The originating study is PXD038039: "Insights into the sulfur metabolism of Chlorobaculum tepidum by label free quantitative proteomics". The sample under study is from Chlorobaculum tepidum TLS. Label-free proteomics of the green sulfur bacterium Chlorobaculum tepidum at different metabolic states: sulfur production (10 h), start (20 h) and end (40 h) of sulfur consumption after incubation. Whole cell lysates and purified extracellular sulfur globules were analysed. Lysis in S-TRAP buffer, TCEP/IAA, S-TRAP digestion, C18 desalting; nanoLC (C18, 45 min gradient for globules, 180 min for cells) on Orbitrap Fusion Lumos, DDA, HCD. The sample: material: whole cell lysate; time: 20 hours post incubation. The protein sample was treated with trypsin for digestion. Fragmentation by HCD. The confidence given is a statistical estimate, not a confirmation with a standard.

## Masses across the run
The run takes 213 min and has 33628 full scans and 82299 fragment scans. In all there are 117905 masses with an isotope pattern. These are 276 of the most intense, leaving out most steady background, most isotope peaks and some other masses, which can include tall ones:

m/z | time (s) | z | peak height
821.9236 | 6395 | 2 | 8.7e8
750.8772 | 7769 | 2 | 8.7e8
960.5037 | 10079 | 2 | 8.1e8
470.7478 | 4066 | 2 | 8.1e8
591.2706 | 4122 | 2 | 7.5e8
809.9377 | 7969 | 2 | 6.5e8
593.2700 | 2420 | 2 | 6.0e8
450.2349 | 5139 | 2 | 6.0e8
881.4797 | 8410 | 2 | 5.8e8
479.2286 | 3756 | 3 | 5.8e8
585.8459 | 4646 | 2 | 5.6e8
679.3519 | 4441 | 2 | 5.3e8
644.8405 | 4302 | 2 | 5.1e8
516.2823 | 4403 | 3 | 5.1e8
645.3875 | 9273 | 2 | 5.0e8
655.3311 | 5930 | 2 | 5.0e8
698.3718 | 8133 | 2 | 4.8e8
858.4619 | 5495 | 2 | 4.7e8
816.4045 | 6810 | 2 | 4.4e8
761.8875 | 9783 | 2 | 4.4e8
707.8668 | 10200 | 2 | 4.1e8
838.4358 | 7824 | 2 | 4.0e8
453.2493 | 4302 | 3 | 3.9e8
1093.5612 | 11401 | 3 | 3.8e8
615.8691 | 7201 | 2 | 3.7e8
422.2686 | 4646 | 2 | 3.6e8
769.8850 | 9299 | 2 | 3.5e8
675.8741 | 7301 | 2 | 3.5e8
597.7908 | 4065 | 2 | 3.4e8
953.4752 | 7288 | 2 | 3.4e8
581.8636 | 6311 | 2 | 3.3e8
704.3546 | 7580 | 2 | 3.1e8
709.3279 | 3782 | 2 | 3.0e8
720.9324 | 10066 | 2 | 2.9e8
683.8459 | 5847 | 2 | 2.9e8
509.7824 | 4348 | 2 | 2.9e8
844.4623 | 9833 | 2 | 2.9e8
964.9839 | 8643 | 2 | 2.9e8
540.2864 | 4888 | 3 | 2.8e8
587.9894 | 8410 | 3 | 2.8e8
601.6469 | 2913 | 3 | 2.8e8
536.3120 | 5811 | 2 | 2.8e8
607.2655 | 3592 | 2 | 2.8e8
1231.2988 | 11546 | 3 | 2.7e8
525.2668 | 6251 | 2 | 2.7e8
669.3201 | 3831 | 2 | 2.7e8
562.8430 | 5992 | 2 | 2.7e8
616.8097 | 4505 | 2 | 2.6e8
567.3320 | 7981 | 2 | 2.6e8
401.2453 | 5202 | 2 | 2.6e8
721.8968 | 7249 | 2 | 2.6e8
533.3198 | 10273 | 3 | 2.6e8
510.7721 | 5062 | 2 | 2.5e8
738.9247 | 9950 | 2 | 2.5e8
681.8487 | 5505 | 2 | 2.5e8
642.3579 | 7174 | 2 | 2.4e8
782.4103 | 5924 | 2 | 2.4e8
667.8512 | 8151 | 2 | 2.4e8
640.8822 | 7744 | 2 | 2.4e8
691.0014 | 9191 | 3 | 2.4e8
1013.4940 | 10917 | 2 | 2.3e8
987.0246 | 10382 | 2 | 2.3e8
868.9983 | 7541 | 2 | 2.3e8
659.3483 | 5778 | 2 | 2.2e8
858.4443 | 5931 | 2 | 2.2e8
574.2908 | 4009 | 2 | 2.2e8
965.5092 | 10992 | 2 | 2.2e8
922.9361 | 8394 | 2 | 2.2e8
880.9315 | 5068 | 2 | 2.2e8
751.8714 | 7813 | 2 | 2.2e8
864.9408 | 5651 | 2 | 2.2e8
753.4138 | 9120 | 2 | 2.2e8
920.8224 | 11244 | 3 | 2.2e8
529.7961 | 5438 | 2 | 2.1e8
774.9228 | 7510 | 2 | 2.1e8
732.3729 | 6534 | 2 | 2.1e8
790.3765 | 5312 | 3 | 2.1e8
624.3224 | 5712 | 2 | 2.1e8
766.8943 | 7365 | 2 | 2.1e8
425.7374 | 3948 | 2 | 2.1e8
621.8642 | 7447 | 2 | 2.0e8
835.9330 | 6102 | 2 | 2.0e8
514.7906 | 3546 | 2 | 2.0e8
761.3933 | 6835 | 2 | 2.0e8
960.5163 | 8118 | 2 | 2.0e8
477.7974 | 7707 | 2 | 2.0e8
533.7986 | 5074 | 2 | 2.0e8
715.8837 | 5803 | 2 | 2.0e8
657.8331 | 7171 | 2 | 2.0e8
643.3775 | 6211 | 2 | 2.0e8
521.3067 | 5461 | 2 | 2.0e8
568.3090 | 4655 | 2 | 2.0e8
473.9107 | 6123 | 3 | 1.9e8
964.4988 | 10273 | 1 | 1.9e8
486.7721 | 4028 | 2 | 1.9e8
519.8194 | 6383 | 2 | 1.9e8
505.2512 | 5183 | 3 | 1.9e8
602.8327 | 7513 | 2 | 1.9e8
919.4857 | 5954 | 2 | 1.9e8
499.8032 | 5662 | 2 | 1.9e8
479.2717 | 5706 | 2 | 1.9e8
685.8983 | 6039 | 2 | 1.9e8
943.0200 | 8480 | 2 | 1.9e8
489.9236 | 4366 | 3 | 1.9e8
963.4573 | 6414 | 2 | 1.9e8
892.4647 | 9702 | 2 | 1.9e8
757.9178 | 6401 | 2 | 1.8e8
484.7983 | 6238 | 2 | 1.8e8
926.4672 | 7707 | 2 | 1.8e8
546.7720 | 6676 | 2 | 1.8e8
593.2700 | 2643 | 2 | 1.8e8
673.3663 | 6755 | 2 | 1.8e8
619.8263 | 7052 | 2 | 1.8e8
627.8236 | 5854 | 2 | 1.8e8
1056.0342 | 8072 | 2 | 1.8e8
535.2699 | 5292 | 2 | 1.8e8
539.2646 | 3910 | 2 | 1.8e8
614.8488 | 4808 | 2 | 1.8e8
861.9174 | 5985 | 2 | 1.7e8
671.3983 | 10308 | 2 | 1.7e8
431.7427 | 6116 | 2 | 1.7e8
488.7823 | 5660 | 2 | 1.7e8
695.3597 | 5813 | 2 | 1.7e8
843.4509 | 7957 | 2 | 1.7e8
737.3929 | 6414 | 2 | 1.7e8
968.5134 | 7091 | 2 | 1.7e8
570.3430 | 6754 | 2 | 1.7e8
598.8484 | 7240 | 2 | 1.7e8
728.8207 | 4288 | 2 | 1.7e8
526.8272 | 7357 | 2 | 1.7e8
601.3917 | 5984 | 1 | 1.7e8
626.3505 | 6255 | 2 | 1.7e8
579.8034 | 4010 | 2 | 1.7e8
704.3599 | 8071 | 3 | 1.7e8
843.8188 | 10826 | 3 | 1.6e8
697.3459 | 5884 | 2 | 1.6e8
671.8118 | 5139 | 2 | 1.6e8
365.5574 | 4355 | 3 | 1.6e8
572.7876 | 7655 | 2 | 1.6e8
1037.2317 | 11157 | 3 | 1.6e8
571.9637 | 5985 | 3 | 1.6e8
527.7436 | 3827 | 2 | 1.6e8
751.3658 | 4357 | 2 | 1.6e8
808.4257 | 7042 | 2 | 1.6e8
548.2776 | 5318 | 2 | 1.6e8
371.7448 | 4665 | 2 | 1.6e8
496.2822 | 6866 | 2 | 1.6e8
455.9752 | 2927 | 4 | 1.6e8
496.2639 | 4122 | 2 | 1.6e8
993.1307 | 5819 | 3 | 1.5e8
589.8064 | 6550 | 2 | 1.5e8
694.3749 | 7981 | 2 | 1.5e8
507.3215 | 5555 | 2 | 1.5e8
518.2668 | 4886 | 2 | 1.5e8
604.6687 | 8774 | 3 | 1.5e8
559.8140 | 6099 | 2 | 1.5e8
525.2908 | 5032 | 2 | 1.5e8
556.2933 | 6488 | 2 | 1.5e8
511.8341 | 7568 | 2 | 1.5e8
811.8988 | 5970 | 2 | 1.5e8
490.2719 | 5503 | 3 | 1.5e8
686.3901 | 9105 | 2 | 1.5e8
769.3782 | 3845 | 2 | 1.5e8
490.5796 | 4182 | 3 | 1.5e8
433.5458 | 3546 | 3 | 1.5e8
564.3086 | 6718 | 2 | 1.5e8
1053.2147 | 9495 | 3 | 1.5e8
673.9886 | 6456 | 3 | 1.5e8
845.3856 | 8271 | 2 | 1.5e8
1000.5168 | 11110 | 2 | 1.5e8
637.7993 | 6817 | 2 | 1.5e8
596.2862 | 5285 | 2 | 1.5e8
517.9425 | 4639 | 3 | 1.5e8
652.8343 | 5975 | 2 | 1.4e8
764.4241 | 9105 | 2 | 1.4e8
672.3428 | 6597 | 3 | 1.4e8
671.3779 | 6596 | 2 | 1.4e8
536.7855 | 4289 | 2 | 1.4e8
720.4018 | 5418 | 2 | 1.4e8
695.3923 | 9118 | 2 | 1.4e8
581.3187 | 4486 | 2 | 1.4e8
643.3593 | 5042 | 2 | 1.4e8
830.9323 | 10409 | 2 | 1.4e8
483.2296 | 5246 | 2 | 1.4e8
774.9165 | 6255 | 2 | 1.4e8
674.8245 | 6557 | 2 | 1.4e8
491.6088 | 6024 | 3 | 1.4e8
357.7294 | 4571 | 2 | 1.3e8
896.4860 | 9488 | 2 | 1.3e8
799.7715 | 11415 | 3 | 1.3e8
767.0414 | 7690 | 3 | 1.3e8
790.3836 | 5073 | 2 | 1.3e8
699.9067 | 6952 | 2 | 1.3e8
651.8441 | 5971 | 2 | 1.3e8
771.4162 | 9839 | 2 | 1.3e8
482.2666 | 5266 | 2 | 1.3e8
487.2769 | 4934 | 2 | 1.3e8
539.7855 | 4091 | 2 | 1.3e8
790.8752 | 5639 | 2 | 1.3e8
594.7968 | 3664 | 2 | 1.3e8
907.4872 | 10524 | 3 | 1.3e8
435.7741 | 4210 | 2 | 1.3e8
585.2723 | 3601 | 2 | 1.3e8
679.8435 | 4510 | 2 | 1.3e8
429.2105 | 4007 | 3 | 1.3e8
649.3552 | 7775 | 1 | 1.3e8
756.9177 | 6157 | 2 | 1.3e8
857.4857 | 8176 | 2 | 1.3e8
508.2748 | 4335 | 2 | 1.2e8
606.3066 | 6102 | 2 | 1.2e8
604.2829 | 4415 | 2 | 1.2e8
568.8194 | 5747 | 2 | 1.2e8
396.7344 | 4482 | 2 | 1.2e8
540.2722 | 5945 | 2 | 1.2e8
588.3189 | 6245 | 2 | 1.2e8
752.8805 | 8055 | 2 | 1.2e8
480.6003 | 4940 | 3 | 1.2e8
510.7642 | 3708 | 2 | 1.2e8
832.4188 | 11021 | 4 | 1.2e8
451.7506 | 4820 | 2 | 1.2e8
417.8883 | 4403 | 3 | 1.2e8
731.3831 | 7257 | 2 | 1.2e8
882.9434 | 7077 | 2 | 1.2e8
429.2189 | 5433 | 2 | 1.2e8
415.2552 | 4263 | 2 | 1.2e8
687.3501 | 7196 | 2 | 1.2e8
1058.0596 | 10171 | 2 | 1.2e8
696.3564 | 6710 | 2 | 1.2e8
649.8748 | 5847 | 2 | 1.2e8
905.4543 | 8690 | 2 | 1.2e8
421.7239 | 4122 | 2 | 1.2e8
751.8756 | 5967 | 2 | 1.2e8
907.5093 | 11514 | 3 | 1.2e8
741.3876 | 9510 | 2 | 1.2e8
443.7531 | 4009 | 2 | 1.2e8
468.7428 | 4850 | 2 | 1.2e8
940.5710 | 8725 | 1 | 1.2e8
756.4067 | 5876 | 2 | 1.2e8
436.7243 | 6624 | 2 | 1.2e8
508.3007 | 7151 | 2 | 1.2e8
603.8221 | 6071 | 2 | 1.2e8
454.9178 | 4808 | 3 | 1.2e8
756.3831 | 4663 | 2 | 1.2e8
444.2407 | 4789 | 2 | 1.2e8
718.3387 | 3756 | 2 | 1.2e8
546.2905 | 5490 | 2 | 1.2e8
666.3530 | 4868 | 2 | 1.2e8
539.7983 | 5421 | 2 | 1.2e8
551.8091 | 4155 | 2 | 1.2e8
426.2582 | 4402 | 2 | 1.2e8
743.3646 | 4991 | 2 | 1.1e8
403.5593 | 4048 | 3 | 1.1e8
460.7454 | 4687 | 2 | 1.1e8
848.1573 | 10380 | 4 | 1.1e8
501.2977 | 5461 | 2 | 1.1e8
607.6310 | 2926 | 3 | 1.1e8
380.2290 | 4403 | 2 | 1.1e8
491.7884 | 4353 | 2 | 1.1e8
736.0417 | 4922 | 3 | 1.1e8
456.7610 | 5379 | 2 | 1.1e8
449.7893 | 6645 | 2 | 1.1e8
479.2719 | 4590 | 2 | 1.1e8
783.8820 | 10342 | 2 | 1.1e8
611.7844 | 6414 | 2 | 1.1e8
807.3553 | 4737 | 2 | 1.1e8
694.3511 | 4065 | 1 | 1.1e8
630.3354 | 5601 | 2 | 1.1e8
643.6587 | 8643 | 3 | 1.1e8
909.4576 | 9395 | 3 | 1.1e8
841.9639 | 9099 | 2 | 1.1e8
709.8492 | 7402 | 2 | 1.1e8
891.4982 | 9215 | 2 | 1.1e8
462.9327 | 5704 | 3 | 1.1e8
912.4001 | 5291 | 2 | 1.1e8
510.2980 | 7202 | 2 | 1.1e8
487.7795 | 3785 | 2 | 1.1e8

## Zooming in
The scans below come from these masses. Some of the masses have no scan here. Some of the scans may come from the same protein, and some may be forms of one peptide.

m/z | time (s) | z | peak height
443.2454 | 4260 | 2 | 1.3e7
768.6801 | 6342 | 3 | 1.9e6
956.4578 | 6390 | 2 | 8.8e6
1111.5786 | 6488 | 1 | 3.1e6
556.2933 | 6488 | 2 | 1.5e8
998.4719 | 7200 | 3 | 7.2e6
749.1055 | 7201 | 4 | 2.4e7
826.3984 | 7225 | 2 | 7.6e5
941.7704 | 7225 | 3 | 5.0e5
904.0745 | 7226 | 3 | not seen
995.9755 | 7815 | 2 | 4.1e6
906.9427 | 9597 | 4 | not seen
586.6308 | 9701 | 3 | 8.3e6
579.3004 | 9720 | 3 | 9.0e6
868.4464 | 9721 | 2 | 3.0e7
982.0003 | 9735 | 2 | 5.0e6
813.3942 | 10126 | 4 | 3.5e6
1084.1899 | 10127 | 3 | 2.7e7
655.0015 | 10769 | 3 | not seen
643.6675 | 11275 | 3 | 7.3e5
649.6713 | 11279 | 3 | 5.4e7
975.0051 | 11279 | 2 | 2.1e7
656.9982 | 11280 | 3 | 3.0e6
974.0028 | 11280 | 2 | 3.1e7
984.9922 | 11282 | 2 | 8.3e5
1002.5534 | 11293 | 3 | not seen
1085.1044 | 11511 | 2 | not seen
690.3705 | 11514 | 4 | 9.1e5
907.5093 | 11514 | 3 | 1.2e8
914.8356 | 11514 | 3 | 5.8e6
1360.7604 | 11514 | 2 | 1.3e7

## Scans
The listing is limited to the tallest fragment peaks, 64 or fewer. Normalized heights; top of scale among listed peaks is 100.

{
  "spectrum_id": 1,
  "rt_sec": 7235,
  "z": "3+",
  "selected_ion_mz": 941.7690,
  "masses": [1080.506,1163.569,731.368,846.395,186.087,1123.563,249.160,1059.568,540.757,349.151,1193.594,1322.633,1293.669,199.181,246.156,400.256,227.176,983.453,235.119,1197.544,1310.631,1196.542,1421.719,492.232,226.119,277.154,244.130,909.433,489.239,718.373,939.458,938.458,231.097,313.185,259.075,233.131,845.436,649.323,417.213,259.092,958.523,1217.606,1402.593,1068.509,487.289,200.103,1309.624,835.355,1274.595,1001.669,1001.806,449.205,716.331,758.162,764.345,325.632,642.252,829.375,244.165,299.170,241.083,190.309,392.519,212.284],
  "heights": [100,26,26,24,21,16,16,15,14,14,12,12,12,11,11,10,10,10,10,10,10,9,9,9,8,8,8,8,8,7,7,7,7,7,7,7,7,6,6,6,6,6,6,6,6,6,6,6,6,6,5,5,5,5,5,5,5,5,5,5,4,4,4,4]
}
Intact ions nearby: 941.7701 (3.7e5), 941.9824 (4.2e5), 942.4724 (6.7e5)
Peak identities: y2 246.156 | y4 489.239 | y6 731.368 | y7 846.395 | y8 983.453 | y8(2+) 492.232 | y9 1080.506 | y9(2+) 540.757 | y10 1193.594 | y11 1322.633 | b2 277.154 | b5 649.323 | b6 764.345 | b12 1402.593 | y7-NH3 829.375 | a2 249.160 | int. TE 231.097 | int. PH 235.119 | int. DK 244.130
Candidate sequences: {"IYDKEDGSTYTEVEIPHDLENEAR": 0.99}
Protein: Elongation factor G (fusA-1, Q8KAG9)

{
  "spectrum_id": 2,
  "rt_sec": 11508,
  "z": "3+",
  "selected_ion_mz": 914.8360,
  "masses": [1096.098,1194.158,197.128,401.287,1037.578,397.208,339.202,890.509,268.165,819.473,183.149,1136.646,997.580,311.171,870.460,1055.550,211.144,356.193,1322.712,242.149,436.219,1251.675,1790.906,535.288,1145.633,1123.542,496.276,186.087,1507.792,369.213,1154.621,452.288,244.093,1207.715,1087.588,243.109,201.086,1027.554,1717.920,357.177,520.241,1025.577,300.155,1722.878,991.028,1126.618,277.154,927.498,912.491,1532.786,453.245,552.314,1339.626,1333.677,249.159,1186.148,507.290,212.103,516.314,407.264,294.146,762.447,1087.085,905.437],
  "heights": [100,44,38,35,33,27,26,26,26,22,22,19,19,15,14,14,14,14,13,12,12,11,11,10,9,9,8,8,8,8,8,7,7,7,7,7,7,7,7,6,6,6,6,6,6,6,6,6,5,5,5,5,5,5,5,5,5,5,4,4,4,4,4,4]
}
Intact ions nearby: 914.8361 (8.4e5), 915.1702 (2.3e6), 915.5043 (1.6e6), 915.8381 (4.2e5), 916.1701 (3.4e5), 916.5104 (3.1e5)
Peak identities: no assignments
Candidate sequences: unidentified

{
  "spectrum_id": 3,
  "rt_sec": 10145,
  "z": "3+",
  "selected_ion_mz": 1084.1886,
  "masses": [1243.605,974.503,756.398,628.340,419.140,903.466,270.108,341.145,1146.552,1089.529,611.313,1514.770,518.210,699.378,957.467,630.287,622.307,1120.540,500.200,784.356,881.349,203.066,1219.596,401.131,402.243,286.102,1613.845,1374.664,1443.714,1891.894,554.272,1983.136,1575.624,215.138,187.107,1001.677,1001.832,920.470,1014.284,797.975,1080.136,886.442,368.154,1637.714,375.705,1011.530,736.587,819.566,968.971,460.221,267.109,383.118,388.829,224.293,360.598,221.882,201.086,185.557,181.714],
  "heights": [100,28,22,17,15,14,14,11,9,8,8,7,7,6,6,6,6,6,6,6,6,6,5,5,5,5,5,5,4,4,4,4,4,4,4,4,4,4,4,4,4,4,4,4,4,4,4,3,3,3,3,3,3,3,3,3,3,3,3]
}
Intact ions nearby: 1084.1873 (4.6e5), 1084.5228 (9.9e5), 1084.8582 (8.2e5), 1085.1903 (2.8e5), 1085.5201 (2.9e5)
Peak identities: y3 402.243 | y5 628.340 | y6 699.378 | y7 756.398 | y8 903.466 | y9 974.503 | y10 1089.529 | y11 1146.552 | y12 1243.605 | y12(2+) 622.307 | y14 1443.714 | y15 1514.770 | y18(2+) 957.467 | b2 203.066 | b4 419.140 | b5 518.210 | b8 881.349 | b14 1637.714 | y5-NH3 611.313 | y8-NH3 886.442 | y21-NH3(2+) 1120.540 | b3-H2O 286.102 | b4-H2O 401.131 | b5-H2O 500.200 | int. AE 201.086 | int. LT 215.138 | int. EH 267.109 | int. PGD 270.108 | int. PEN 341.145 | int. TEH 368.154
Candidate sequences: {"DSTDVAEYLLTEHYVATVPGDAFGAPENLR": 0.99}
Protein: Aspartate/prephenate aminotransferase (CT0966, Q8KDS8)

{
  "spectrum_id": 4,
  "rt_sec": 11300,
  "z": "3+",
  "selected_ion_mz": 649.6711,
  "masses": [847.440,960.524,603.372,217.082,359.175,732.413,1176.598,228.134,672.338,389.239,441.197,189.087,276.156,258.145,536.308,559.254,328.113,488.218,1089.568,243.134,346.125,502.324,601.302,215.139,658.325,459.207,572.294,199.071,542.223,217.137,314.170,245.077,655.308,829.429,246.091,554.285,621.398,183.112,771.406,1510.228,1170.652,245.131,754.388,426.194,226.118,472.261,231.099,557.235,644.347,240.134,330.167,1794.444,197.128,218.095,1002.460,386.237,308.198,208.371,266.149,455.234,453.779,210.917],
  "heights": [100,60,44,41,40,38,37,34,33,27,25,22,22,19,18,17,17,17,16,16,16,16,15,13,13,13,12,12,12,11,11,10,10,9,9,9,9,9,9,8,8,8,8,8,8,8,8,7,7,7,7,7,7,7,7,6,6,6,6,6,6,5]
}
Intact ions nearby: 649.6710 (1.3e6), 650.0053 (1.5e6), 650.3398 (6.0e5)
Peak identities: y2 276.156 | y3 389.239 | y4 502.324 | y5 603.372 | y6 732.413 | y7 847.440 | y8 960.524 | y9 1089.568 | y10 1176.598 | b2 228.134 | b3 359.175 | b4 472.261 | b5 601.302 | b6 672.338 | b7 771.406 | y2-H2O 258.145 | y7-H2O 829.429 | b4-NH3 455.234 | b6-NH3 655.308 | a6 644.347 | int. SE-CO 189.087 | int. TL-H2O 197.128 | int. SE-H2O 199.071 | int. TL 215.139 | int. SE 217.082 | int. ML-CO 217.137 | int. NM-CO 218.095 | int. ET 231.099 | int. LE 243.134 | int. DE 245.077 | int. ML 245.131 | int. NM 246.091 | int. LEA 314.170 | int. DET-H2O 328.113 | int. SEL 330.167 | int. DET 346.125 | int. LDET 459.207 | int. NMLE 488.218
Candidate sequences: {"INMLEAVSELDETLLEK": 0.99}
Protein: Elongation factor G (fusA-1, Q8KAG9)

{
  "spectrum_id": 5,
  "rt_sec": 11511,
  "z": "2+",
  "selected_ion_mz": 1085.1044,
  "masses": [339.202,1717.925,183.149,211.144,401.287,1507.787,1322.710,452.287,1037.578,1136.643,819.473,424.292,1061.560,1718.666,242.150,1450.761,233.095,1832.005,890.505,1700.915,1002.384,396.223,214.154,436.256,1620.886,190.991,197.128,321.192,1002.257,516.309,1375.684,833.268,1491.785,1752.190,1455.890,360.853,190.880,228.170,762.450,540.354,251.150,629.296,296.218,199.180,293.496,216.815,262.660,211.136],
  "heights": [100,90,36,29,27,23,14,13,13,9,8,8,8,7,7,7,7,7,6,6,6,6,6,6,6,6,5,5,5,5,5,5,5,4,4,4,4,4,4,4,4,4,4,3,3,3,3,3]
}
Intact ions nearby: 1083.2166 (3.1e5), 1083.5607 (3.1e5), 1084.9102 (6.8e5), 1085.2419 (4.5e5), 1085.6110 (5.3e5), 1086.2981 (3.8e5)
Peak identities: y3 401.287 | y4 516.309 | y6 762.450 | y7 819.473 | y8 890.505 | y9 1037.578 | y10 1136.643 | y12 1322.710 | y13 1450.761 | y14 1507.787 | y15 1620.886 | y16 1717.925 | b2 211.144 | b3 339.202 | b4 452.287 | y16-NH3 1700.915 | b3-H2O 321.192 | a2 183.149 | a4 424.292 | int. IQ-CO 214.154 | int. IQ 242.150 | int. PIGQ 396.223
Candidate sequences: {"PIQIPIGQGEVFAGFVDLIR": 0.99}
Protein: Elongation factor G (fusA-1, Q8KAG9)

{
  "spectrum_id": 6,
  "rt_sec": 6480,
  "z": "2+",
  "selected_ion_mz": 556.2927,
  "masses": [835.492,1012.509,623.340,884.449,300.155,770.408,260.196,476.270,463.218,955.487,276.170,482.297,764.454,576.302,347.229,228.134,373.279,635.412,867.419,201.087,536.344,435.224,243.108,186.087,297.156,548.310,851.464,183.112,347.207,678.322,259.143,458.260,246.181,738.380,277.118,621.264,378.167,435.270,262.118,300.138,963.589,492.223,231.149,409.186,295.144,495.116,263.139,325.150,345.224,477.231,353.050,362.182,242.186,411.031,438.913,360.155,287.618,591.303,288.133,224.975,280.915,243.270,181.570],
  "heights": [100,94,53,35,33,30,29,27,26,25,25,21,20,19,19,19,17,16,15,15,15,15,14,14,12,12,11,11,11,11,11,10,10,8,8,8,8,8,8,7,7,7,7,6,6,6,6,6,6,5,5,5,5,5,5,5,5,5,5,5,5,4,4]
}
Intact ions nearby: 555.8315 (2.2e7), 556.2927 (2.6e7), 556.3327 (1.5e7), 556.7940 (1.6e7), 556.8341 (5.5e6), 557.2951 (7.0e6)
Peak identities: y2 246.181 | y3 347.229 | y4 476.270 | y5 623.340 | y6 770.408 | y7 884.449 | y8 955.487 | y9 1012.509 | b3 228.134 | y4-H2O 458.260 | y7-NH3 867.419 | b4-NH3 325.150 | int. GAN 243.108 | int. FET-H2O 360.155 | int. FET 378.167 | int. NFF 409.186 | int. FETV 477.231
Candidate sequences: {"VGANFFETVK": 0.99}
Protein: Elongation factor G (fusA-1, Q8KAG9)

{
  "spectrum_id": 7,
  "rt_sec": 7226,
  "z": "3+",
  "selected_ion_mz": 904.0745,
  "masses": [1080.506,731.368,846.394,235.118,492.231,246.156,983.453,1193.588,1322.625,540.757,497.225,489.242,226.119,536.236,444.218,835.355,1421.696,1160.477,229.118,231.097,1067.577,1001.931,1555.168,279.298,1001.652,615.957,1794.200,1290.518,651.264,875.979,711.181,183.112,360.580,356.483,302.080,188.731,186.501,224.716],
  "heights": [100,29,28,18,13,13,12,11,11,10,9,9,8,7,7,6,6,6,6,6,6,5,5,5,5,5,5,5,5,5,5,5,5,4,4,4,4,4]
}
Against scan 1, this peptide measures about 113.08 Da lighter. Recurring here: scan 1's y6, y7, y8, y8(2+), y9, y9(2+), y10 and y11. Shifted by that mass: that scan's b5 to 536.236 (b4 here), b6 to 651.264 (b5 here).
Peak identities: y2 246.156 | y4 489.242 | y6 731.368 | y7 846.394 | y8 983.453 | y8(2+) 492.231 | y9 1080.506 | y9(2+) 540.757 | y10 1193.588 | y11 1322.625 | y12 1421.696 | b4 536.236 | b5 651.264 | b10 1160.477 | int. EV 229.118 | int. TE 231.097 | int. PH 235.118
Candidate sequences: {"YDKEDGSTYTEVEIPHDLENEAR": 0.99}
Protein: Elongation factor G (fusA-1, Q8KAG9)

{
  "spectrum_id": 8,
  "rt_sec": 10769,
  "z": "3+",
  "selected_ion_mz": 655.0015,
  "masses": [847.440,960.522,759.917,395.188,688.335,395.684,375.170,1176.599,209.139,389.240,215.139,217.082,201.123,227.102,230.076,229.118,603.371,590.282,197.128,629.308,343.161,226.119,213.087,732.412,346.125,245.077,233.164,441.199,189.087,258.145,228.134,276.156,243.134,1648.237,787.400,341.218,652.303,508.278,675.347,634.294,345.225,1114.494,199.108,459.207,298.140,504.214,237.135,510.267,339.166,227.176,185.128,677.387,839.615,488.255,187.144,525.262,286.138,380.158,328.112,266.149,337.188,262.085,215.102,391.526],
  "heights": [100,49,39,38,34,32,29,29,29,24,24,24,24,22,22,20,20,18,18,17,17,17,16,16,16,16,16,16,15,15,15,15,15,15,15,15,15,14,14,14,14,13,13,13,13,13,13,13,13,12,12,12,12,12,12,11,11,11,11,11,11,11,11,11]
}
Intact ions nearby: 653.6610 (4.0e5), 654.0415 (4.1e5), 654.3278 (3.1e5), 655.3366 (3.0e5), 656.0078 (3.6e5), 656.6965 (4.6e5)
Against scan 4, the neutral mass is about 15.99 Da heavier. Shared peaks include scan 4's b2, y2, y3, y5, y6, y7, y8 and y10. Shifted by that mass: that scan's b3 to 375.170, b4 to 488.255, b6 to 688.335, b7 to 787.400.
Peak identities: y2 276.156 | y3 389.240 | y5 603.371 | y6 732.412 | y7 847.440 | y8 960.522 | y10 1176.599 | b2 228.134 | b3 375.170 | b4 488.255 | b6 688.335 | b7 787.400 | y2-H2O 258.145 | int. DET-H2O 328.112 | int. DET 346.125 | int. LDET 459.207 | int. NM[Oxidation]LE 504.214
Candidate sequences: {"INM[Oxidation]LEAVSELDETLLEK": 0.99}
Protein: Elongation factor G (fusA-1, Q8KAG9)

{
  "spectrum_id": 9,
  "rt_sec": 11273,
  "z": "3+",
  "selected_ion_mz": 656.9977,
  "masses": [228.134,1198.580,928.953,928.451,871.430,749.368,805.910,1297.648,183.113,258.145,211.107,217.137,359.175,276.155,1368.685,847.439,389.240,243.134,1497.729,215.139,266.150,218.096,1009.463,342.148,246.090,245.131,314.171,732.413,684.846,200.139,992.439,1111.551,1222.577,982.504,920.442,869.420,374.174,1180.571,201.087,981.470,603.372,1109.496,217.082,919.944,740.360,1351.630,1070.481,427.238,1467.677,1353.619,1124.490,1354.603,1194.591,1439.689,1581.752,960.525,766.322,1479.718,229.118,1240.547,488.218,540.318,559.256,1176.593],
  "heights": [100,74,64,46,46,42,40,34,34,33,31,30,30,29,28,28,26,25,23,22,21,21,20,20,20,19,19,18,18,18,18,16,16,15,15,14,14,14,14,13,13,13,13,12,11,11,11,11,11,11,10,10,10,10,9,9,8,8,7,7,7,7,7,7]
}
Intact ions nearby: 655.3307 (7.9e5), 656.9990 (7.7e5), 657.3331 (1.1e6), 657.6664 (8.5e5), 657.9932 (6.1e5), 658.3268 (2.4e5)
Relative to scan 4, the neutral mass is about 21.98 Da heavier. Recurring here: that scan's b2, b3, y2, y3, y5, y6, y7 and y8. Moved by the same mass: scan 4's y9 to 1111.551, y10 to 1198.580.
Peak identities: y2 276.155 | y3 389.240 | y5 603.372 | y6 732.413 | y7 847.439 | y8 960.525 | y9 1111.551 | y10 1198.580 | y11 1297.648 | y12 1368.685 | y12(2+) 684.846 | y13 1497.729 | y13(2+) 749.368 | y14(2+) 805.910 | y15(2+) 871.430 | y16(2+) 928.451 | b2 228.134 | b3 359.175 | b9 1009.463 | b13 1467.677 | y2-H2O 258.145 | y10-H2O 1180.571 | y13-H2O 1479.718 | y13-H2O(2+) 740.360 | y16-NH3(2+) 919.944 | b2-NH3 211.107 | b3-NH3 342.148 | b9-NH3 992.439 | a2 200.139 | a9 981.470 | int. EA 201.087 | int. TL 215.139 | int. ML-CO 217.137 | int. NM-CO 218.096 | int. LD 229.118 | int. LE 243.134 | int. ML 245.131 | int. NM 246.090 | int. LEA 314.171 | int. MLE 374.174 | int. NMLE 488.218 | y16-NH3(2+) iso1 920.442 | y16(2+) iso1 928.953
Candidate sequences: {"INMLEAVSELDETLLEK, carrying a sodium ion in place of a proton (+21.982 Da) at an undetermined site": 0.90}
Protein: Elongation factor G (fusA-1, Q8KAG9)

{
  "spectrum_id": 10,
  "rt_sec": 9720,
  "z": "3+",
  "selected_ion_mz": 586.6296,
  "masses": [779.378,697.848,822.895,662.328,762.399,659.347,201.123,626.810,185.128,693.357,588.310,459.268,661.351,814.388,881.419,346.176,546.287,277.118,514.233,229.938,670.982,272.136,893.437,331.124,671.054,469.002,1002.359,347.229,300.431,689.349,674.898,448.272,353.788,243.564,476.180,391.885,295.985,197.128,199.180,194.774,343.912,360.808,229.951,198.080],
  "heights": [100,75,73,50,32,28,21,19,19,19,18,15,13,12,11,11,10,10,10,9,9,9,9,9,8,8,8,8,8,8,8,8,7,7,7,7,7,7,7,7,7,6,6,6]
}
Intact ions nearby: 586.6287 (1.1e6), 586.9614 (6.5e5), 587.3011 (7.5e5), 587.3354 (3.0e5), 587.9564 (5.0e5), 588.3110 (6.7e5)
Peak identities: y4 459.268 | y5 588.310 | y6 659.347 | y11(2+) 626.810 | y12(2+) 662.328 | y13(2+) 697.848 | y14(2+) 779.378 | y15(2+) 822.895 | b2 201.123 | y2-NH3 272.136 | y15-NH3(2+) 814.388 | b3-H2O 346.176 | int. LA 185.128
Candidate sequences: {"LSYAASIEELAEAVNR plus a sodium ion in place of a proton (+21.982 Da), site not determined": 0.90}
Protein: Aspartate/prephenate aminotransferase (CT0966, Q8KDS8)

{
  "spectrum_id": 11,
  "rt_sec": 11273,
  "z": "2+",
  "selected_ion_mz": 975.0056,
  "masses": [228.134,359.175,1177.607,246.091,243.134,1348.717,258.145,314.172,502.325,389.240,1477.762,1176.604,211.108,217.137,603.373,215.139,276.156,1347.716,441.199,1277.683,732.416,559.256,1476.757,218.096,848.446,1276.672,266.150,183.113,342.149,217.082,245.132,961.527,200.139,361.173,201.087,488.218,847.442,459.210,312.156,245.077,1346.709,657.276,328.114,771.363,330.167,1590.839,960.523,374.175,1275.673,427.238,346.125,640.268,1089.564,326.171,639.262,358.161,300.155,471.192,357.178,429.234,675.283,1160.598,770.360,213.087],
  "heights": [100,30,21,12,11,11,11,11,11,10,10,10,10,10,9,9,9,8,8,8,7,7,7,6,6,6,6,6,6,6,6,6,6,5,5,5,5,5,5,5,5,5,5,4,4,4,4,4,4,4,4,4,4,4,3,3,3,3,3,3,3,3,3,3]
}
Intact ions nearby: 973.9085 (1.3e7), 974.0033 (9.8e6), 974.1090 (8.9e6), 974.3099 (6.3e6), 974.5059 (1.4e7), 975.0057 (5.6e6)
Peak identities: y2 276.156 | y3 389.240 | y4 502.325 | y5 603.373 | y6 732.416 | y7 847.442 | y8 960.523 | y9 1089.564 | y10 1176.604 | y11 1275.673 | y12 1346.709 | b2 228.134 | b3 359.175 | y2-H2O 258.145 | b2-NH3 211.108 | b3-NH3 342.149 | a2 200.139 | int. EA 201.087 | int. TL 215.139 | int. SE 217.082 | int. ML-CO 217.137 | int. NM-CO 218.096 | int. LE 243.134 | int. DE 245.077 | int. ML 245.132 | int. NM 246.091 | int. EAV 300.155 | int. SEL-H2O 312.156 | int. LEA 314.172 | int. DET-H2O 328.114 | int. SEL 330.167 | int. DET 346.125 | int. ELD 358.161 | int. MLE 374.175 | int. VSEL 429.234 | int. LDET 459.210 | int. NMLE 488.218 | y7 iso1 848.446 | y8 iso1 961.527 | y10 iso1 1177.607 | y11 iso1 1276.672 | y11 iso2 1277.683 | y12 iso1 1347.716 | y12 iso2 1348.717
Candidate sequences: {"INMLEAVSELDETLLEK with an M+2 precursor": 0.98}
Protein: Elongation factor G (fusA-1, Q8KAG9)

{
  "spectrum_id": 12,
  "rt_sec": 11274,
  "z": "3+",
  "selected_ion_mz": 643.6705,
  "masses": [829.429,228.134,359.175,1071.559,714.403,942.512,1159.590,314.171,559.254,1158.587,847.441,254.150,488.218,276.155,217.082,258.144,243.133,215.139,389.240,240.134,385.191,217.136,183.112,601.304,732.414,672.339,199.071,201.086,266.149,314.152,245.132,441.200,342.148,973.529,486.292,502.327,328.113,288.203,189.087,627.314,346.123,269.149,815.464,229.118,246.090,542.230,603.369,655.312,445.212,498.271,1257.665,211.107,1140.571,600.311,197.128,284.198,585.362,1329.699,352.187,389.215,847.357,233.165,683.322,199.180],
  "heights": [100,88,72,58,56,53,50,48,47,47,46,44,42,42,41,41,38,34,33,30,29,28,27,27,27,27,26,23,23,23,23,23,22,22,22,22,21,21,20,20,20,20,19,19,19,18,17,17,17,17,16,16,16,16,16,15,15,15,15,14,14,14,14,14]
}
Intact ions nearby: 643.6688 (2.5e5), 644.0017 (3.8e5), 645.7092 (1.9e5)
Peak identities: no assignments
Candidate sequences: not identified

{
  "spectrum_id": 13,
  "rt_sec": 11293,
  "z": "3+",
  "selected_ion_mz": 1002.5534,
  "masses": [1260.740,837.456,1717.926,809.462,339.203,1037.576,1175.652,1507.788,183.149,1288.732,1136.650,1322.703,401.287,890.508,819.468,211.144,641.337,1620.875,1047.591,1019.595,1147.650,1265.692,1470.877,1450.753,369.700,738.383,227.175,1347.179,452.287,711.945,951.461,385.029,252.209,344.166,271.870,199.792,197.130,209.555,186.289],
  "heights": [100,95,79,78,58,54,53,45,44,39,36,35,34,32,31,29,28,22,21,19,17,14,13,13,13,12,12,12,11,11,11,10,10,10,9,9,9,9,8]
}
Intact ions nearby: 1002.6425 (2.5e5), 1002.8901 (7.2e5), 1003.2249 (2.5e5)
Compared with scan 5, the neutral mass is about 836.44 Da heavier. Recurring here: that scan's y8, y9, y10, y12, y13, y14, y15 and y16. Shifted by that mass: that scan's b2 to 1047.591 (b10 here), b3 to 1175.652 (b11 here), b4 to 1288.732 (b12 here).
Peak identities: y3 401.287 | y7 819.468 | y8 890.508 | y9 1037.576 | y10 1136.650 | y11 1265.692 | y12 1322.703 | y13 1450.753 | y14 1507.788 | y15 1620.875 | y16 1717.926 | b6 641.337 | b7 738.383 | b7(2+) 369.700 | b8 837.456 | b10 1047.591 | b11 1175.652 | b12 1288.732 | a8 809.462 | a10 1019.595 | a11 1147.650 | a12 1260.740 | int. PI-CO 183.149 | int. PV 197.130 | int. PI 211.144 | int. LI 227.175 | int. PIQ 339.203 | int. PIQI 452.287
Candidate sequences: {"ERLGANPVPIQIPIGQGEVFAGFVDLIR": 0.98}
Protein: Elongation factor G (fusA-1, Q8KAG9)

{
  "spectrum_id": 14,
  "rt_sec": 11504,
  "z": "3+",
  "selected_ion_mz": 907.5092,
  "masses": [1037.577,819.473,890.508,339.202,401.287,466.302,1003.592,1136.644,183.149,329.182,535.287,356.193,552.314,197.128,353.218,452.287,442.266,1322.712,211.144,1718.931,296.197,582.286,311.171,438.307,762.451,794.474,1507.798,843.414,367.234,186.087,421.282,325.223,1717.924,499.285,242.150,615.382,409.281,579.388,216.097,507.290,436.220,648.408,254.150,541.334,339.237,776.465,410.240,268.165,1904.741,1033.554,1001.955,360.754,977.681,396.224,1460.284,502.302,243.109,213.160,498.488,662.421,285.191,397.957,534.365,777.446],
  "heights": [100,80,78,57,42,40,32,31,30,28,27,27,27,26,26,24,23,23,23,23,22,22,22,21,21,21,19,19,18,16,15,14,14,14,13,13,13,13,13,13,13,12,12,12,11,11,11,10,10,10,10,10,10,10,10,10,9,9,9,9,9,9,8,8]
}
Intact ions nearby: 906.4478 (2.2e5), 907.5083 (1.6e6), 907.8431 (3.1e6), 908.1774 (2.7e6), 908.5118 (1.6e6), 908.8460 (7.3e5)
Compared with scan 13, the neutral mass is about 285.13 Da lighter. Shared peaks include that scan's y3, y7, y9, y10, y12, y14 and y16. Moved by the same mass: that scan's b8 to 552.314 (b6 here), b10 to 762.451 (b8 here), b11 to 890.508 (b9 here), b12 to 1003.592 (b10 here).
Peak identities: y3 401.287 | y5 615.382 | y7 819.473 | y7(2+) 410.240 | y9 1037.577 | y10 1136.644 | y12 1322.712 | y14 1507.798 | y16 1717.924 | b3 242.150 | b4 356.193 | b6 552.314 | b8 762.451 | b9 890.508 | b10 1003.592 | y4-NH3 499.285 | b5-NH3 436.220 | b6-NH3 535.287 | int. PI-CO 183.149 | int. AN 186.087 | int. PV 197.128 | int. PI 211.144 | int. GAN 243.109 | int. PIG 268.165 | int. NPV 311.171 | int. PIQ 339.202 | int. PIGQ 396.224 | int. PIQI 452.287 | int. PIGQGE 582.286 | int. PVPIQI 648.408 | int. PIQIPI 662.421 | y16 iso1 1718.931
Candidate sequences: {"LGANPVPIQIPIGQGEVFAGFVDLIR": 0.99}
Protein: Elongation factor G (fusA-1, Q8KAG9)

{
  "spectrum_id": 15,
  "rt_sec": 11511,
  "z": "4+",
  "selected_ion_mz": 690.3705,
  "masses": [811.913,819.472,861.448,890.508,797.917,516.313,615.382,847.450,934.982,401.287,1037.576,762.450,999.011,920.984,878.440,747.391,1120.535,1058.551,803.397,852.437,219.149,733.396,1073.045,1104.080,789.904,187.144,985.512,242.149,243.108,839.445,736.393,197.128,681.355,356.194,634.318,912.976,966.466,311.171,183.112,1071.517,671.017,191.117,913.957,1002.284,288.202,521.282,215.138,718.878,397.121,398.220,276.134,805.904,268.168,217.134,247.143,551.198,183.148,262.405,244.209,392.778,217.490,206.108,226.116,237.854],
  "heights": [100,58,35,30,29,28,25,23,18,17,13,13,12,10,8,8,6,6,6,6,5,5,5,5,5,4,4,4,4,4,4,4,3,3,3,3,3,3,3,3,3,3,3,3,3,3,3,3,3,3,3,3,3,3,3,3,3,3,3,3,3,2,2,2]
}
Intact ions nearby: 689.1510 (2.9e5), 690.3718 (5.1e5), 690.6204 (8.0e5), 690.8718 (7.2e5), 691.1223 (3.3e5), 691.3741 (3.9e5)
Peak identities: y2 288.202 | y3 401.287 | y4 516.313 | y5 615.382 | y7 819.472 | y9 1037.576 | y16(2+) 878.440 | y17(2+) 934.982 | y18(2+) 999.011 | y20(2+) 1104.080 | b3 242.149 | b4 356.194 | b8 762.450 | b9 890.508 | int. GAN 243.108 | int. PIG 268.168 | int. FAG 276.134 | int. NPV 311.171
Candidate sequences: {"LGANPVPIQIPIGQGEVFAGFVDLIR and a calcium ion in place of two protons (+37.947 Da), position not fixed by the fragments": 0.40}
Protein: Elongation factor G (fusA-1, Q8KAG9), if the peptide is right

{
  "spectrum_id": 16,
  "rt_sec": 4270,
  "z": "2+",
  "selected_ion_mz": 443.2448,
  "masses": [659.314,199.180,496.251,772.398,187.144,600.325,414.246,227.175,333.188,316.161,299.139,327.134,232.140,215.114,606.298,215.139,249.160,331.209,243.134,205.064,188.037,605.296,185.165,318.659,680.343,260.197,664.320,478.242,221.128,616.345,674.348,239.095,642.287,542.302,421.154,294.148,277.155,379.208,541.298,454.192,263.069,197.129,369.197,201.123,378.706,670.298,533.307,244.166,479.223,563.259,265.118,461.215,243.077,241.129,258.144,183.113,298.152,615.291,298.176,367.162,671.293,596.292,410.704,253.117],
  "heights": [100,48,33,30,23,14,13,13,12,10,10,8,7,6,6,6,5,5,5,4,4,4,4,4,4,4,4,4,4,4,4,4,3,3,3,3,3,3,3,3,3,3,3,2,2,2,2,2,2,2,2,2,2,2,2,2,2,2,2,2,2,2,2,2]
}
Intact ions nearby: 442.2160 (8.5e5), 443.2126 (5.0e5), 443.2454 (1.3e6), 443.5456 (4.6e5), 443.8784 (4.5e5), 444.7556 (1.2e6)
Peak identities: y2 232.140 | y3 333.188 | y4 496.251 | y5 659.314 | y6 772.398 | b2 227.175 | y2-NH3 215.114 | y3-NH3 316.161 | y4-H2O 478.242 | y4-NH3 479.223 | y5-NH3 642.287 | a2 199.180 | int. LY-CO 249.160 | int. YT 265.118 | int. LY 277.155 | int. YY-CO 299.139 | int. YY 327.134
Candidate sequences: {"ILYYTGR": 0.99}
Protein: Elongation factor G (fusA-1, Q8KAG9)

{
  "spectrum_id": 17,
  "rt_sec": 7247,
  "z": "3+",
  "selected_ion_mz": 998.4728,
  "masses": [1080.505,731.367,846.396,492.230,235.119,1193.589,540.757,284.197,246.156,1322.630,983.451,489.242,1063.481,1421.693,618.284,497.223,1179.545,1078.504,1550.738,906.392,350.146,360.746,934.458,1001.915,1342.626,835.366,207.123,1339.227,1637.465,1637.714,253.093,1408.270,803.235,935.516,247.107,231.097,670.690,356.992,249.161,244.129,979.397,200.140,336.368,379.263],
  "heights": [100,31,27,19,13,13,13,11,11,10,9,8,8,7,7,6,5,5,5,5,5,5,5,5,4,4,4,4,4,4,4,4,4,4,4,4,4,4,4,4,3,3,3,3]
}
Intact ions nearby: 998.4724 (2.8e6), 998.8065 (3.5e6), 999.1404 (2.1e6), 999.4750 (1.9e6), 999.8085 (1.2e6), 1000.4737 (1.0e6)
Relative to scan 1, this peptide measures about 170.11 Da heavier. Shared peaks include scan 1's y6, y7, y8, y8(2+), y9, y9(2+), y10 and y11. Shifted by that mass: that scan's b6 to 934.458 (b8 here).
Peak identities: y2 246.156 | y4 489.242 | y5 618.284 | y6 731.367 | y7 846.396 | y8 983.451 | y8(2+) 492.230 | y9 1080.505 | y9(2+) 540.757 | y10 1193.589 | y11 1322.630 | y12 1421.693 | y13 1550.738 | b3 284.197 | b8 934.458 | b10 1078.504 | b11 1179.545 | b12 1342.626 | y9-NH3 1063.481 | int. PH-CO 207.123 | int. TE 231.097 | int. PH 235.119 | int. DK 244.129 | int. HD 253.093 | int. PHD 350.146
Candidate sequences: {"GIIYDKEDGSTYTEVEIPHDLENEAR": 0.99}
Protein: Elongation factor G (fusA-1, Q8KAG9)

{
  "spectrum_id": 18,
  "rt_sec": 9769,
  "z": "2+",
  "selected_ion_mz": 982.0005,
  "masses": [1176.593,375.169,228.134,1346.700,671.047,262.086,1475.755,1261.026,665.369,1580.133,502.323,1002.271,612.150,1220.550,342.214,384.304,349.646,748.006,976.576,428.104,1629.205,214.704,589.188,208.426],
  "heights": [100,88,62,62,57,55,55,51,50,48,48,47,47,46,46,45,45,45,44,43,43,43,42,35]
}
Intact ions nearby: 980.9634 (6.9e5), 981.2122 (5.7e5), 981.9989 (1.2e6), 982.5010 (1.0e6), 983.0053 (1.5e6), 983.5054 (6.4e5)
The same neutral mass as scan 8, at another charge, but 17 min earlier. Recurring here: scan 8's b2, b3 and y10.
Peak identities: y4 502.323 | y10 1176.593 | y12 1346.700 | y13 1475.755 | b2 228.134 | b3 375.169
Candidate sequences: {"INM[Oxidation]LEAVSELDETLLEK": 0.90}
Protein: Elongation factor G (fusA-1, Q8KAG9)

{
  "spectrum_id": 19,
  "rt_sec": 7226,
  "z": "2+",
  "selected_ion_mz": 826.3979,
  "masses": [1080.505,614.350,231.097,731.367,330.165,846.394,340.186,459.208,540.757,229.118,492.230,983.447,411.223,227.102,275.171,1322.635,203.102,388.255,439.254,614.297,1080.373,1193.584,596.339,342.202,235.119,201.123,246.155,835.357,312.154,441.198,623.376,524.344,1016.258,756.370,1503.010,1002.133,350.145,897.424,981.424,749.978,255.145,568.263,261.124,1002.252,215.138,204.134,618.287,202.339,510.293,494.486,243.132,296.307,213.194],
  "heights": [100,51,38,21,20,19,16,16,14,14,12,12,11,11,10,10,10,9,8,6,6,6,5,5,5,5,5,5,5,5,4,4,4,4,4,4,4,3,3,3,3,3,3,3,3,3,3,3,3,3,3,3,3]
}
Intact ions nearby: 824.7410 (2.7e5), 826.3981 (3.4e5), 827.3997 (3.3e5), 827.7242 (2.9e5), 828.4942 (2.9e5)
Against scan 7, the neutral mass is about 1058.42 Da lighter. The peaks in common include that scan's y6, y7, y8, y8(2+), y9, y9(2+), y10 and y11.
Peak identities: y2 246.155 | y5 618.287 | y6 731.367 | y7 846.394 | y8 983.447 | y8(2+) 492.230 | y9 1080.505 | y9(2+) 540.757 | y10 1193.584 | y11 1322.635 | b2 231.097 | b3 330.165 | b4 459.208 | b3-H2O 312.154 | b4-H2O 441.198 | a2 203.102 | int. EV-CO 201.123 | int. EI-CO 215.138 | int. EV 229.118 | int. PH 235.119 | int. EI 243.132 | int. EIP 340.186 | int. VEI 342.202 | int. PHD 350.145 | int. VEIP 439.254
Candidate sequences: {"TEVEIPHDLENEAR": 0.99}
Protein: Elongation factor G (fusA-1, Q8KAG9)

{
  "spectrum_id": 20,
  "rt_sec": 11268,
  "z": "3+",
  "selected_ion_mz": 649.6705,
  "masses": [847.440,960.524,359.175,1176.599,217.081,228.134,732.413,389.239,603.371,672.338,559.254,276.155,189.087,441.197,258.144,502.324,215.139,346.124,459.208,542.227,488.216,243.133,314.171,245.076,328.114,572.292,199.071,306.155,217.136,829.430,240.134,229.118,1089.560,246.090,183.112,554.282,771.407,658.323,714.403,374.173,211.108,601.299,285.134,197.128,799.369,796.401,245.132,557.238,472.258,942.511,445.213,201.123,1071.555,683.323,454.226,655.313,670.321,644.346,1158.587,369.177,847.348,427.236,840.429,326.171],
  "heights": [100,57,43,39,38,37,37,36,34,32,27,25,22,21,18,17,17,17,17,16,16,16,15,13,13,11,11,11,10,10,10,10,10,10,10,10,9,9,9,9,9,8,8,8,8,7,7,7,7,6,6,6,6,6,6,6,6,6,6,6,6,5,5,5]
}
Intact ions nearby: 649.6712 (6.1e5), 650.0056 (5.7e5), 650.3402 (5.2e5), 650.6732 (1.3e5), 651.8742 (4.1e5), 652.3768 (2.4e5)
The same precursor as scan 4. The peaks in common include that scan's y3, y4, y5, y6, y7, y8, y9 and y10.
Peak identities: y2 276.155 | y3 389.239 | y4 502.324 | y5 603.371 | y6 732.413 | y7 847.440 | y8 960.524 | y9 1089.560 | y10 1176.599 | b2 228.134 | b3 359.175 | b4 472.258 | b5 601.299 | b6 672.338 | b7 771.407 | y2-H2O 258.144 | y6-H2O 714.403 | y7-H2O 829.430 | y8-H2O 942.511 | y9-H2O 1071.555 | y10-H2O 1158.587 | b2-NH3 211.108 | b6-NH3 655.313 | b8-H2O 840.429 | a6 644.346 | int. SE-CO 189.087 | int. TL-H2O 197.128 | int. SE-H2O 199.071 | int. LD-CO 201.123 | int. TL 215.139 | int. SE 217.081 | int. ML-CO 217.136 | int. LD 229.118 | int. LE 243.133 | int. DE 245.076 | int. ML 245.132 | int. NM 246.090 | int. LEA 314.171 | int. DET-H2O 328.114 | int. DET 346.124 | int. MLE 374.173 | int. MLEA 445.213 | int. LDET 459.208 | int. NMLE 488.216
Candidate sequences: {"INMLEAVSELDETLLEK": 0.99}
Protein: Elongation factor G (fusA-1, Q8KAG9)

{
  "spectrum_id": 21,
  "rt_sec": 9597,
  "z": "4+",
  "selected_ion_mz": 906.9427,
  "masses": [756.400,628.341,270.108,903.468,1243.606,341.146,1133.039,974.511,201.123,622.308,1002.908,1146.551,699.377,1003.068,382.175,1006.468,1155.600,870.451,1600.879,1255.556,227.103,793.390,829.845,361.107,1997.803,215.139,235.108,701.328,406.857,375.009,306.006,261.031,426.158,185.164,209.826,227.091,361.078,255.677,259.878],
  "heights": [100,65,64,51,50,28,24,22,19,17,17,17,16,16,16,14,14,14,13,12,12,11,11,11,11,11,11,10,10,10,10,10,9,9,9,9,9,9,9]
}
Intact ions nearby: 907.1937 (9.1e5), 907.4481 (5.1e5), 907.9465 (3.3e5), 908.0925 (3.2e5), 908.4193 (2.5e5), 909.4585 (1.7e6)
Compared with scan 3, this peptide measures about 374.20 Da heavier. The peaks in common include that scan's y5, y6, y7, y8, y9, y11, y12 and y12(2+). Moved by the same mass: that scan's b8 to 1255.556 (b11 here).
Peak identities: y5 628.341 | y6 699.377 | y7 756.400 | y8 903.468 | y9 974.511 | y11 1146.551 | y12 1243.606 | y12(2+) 622.308 | b11 1255.556 | b17(2+) 1006.468 | b20-H2O(2+) 1133.039 | int. TV 201.123 | int. LT 215.139 | int. PE 227.103 | int. PGD 270.108 | int. PEN 341.146
Candidate sequences: {"VM[Oxidation]KDSTDVAEYLLTEHYVATVPGDAFGAPENLR": 0.90}
Protein: Aspartate/prephenate aminotransferase (CT0966, Q8KDS8)

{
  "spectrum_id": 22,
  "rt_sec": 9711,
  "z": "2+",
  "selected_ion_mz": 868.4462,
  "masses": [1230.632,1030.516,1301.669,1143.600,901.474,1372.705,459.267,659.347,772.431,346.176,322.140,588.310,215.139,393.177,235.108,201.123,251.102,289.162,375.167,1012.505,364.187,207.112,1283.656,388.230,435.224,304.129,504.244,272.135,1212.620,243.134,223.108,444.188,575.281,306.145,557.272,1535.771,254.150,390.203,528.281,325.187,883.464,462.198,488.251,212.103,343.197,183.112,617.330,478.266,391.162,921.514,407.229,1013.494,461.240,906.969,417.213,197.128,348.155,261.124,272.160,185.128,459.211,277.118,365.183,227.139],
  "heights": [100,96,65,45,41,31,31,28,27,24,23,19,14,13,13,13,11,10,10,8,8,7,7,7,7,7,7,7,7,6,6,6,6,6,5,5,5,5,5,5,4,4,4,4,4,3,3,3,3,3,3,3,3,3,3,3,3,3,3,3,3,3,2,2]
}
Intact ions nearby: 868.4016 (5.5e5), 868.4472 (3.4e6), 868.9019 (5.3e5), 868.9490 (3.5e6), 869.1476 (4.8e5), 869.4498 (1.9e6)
Against scan 10, this peptide measures about 21.99 Da lighter. Recurring here: scan 10's b2, y4, y5 and y6.
Peak identities: y2 289.162 | y3 388.230 | y4 459.267 | y5 588.310 | y6 659.347 | y7 772.431 | y8 901.474 | y9 1030.516 | y10 1143.600 | y11 1230.632 | y12 1301.669 | y13 1372.705 | y14 1535.771 | b2 201.123 | b3 364.187 | b4 435.224 | y2-NH3 272.135 | y8-H2O 883.464 | y9-H2O 1012.505 | y9-NH3 1013.494 | y11-H2O 1212.620 | y12-H2O 1283.656 | b2-H2O 183.112 | b3-H2O 346.176 | b4-H2O 417.213 | b5-H2O 488.251 | b6-H2O 575.281 | a4 407.229 | int. LA 185.128 | int. YA-CO 207.112 | int. IE-CO 215.139 | int. SY-CO 223.108 | int. YA 235.108 | int. IE 243.134 | int. SY 251.102 | int. ASI-H2O 254.150 | int. ASI 272.160 | int. SYA-H2O 304.129 | int. YAA 306.145 | int. SYA 322.140 | int. AASI 343.197 | int. SYAA 393.177 | int. SIEE 459.211
Candidate sequences: {"LSYAASIEELAEAVNR": 0.99}
Protein: Aspartate/prephenate aminotransferase (CT0966, Q8KDS8)

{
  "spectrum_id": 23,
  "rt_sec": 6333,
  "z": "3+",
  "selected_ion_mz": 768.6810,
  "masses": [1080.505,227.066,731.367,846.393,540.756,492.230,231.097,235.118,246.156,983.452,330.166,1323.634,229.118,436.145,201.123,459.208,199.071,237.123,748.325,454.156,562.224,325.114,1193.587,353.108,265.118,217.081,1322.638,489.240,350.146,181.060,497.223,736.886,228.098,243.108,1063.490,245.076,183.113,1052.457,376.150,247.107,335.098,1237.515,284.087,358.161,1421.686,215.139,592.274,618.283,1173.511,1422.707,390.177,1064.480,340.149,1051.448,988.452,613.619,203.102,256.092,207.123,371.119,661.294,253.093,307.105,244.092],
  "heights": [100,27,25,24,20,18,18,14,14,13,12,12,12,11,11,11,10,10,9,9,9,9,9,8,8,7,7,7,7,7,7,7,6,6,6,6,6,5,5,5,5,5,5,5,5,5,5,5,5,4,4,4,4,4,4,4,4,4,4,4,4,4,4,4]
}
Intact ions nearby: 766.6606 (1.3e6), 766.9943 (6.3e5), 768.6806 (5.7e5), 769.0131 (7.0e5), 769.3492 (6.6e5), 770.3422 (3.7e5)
Relative to scan 7, this peptide measures about 406.18 Da lighter. Shared peaks include that scan's y6, y7, y8, y8(2+), y9, y9(2+), y10 and y11. Shifted by that mass: that scan's b5 to 245.076 (b2 here).
Peak identities: y2 246.156 | y4 489.240 | y5 618.283 | y6 731.367 | y7 846.393 | y8 983.452 | y8(2+) 492.230 | y9 1080.505 | y9(2+) 540.756 | y10 1193.587 | y11 1322.638 | b2 245.076 | b2-H2O 227.066 | b3-H2O 284.087 | b4-H2O 371.119 | a2 217.081 | int. EV-CO 201.123 | int. TE-CO 203.102 | int. PH-CO 207.123 | int. EV 229.118 | int. TE 231.097 | int. PH 235.118 | int. TY-CO 237.123 | int. EN 244.092 | int. TY-H2O 247.107 | int. HD 253.093 | int. TY 265.118 | int. TEV 330.166 | int. EVE-H2O 340.149 | int. PHD 350.146 | int. EVE 358.161 | int. TEVE 459.208 | int. PHDLE 592.274
Candidate sequences: {"EDGSTYTEVEIPHDLENEAR": 0.99}
Protein: Elongation factor G (fusA-1, Q8KAG9)

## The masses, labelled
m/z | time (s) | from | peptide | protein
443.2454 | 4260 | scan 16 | ILYYTGR | fusA-1
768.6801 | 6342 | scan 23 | EDGSTYTEVEIPHDLENEAR | fusA-1
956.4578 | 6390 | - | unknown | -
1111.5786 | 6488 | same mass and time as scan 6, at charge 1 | VGANFFETVK | fusA-1
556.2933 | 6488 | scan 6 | VGANFFETVK | fusA-1
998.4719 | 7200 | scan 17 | GIIYDKEDGSTYTEVEIPHDLENEAR | fusA-1
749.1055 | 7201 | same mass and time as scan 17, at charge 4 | GIIYDKEDGSTYTEVEIPHDLENEAR | fusA-1
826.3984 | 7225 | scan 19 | TEVEIPHDLENEAR | fusA-1
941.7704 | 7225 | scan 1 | IYDKEDGSTYTEVEIPHDLENEAR | fusA-1
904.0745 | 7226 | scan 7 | YDKEDGSTYTEVEIPHDLENEAR | fusA-1
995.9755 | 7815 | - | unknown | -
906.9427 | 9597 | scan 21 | VM[Oxidation]KDSTDVAEYLLTEHYVATVPGDAFGAPENLR | CT0966
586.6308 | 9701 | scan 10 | LSYAASIEELAEAVNR plus a sodium ion in place of a proton (+21.982 Da), site not determined | CT0966
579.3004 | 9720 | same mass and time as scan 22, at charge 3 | LSYAASIEELAEAVNR | CT0966
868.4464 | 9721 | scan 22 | LSYAASIEELAEAVNR | CT0966
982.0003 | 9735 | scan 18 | INM[Oxidation]LEAVSELDETLLEK | fusA-1
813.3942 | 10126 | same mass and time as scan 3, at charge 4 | DSTDVAEYLLTEHYVATVPGDAFGAPENLR | CT0966
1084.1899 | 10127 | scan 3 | DSTDVAEYLLTEHYVATVPGDAFGAPENLR | CT0966
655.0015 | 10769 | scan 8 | INM[Oxidation]LEAVSELDETLLEK | fusA-1
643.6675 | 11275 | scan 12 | unknown | -
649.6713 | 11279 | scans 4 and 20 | INMLEAVSELDETLLEK | fusA-1
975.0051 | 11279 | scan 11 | INMLEAVSELDETLLEK with an M+2 precursor | fusA-1
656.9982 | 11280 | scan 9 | INMLEAVSELDETLLEK + a sodium ion in place of a proton (+21.982 Da) (site open) | fusA-1
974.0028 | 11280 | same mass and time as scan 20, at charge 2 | INMLEAVSELDETLLEK | fusA-1
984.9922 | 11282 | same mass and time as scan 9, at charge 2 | INMLEAVSELDETLLEK, carrying a sodium ion in place of a proton (+21.982 Da) at an undetermined site | fusA-1
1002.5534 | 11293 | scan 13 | ERLGANPVPIQIPIGQGEVFAGFVDLIR | fusA-1
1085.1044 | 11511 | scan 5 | PIQIPIGQGEVFAGFVDLIR | fusA-1
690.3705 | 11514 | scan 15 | LGANPVPIQIPIGQGEVFAGFVDLIR with a calcium ion in place of two protons (+37.947 Da) (unlocalised) (only a guess) | fusA-1, if the peptide is right
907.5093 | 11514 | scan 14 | LGANPVPIQIPIGQGEVFAGFVDLIR | fusA-1
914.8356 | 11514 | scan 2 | unknown | -
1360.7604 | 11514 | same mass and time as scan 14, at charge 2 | LGANPVPIQIPIGQGEVFAGFVDLIR | fusA-1

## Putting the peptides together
- Scans 1, 4, 5, 6, 7, 8, 9, 11, 13, 14, 16, 17, 18, 19, 20 and 23: 11 peptides of Elongation factor G (fusA-1, Q8KAG9). These scans cover residues 30-36, 149-158, 162-189, 192-217 and 221-237 of its 704 residues. Scan 15 may belong here too.
- Scans 3, 10, 21 and 22: 3 peptides of Aspartate/prephenate aminotransferase (CT0966, Q8KDS8). These scans cover residues 346-394 of its 400 residues.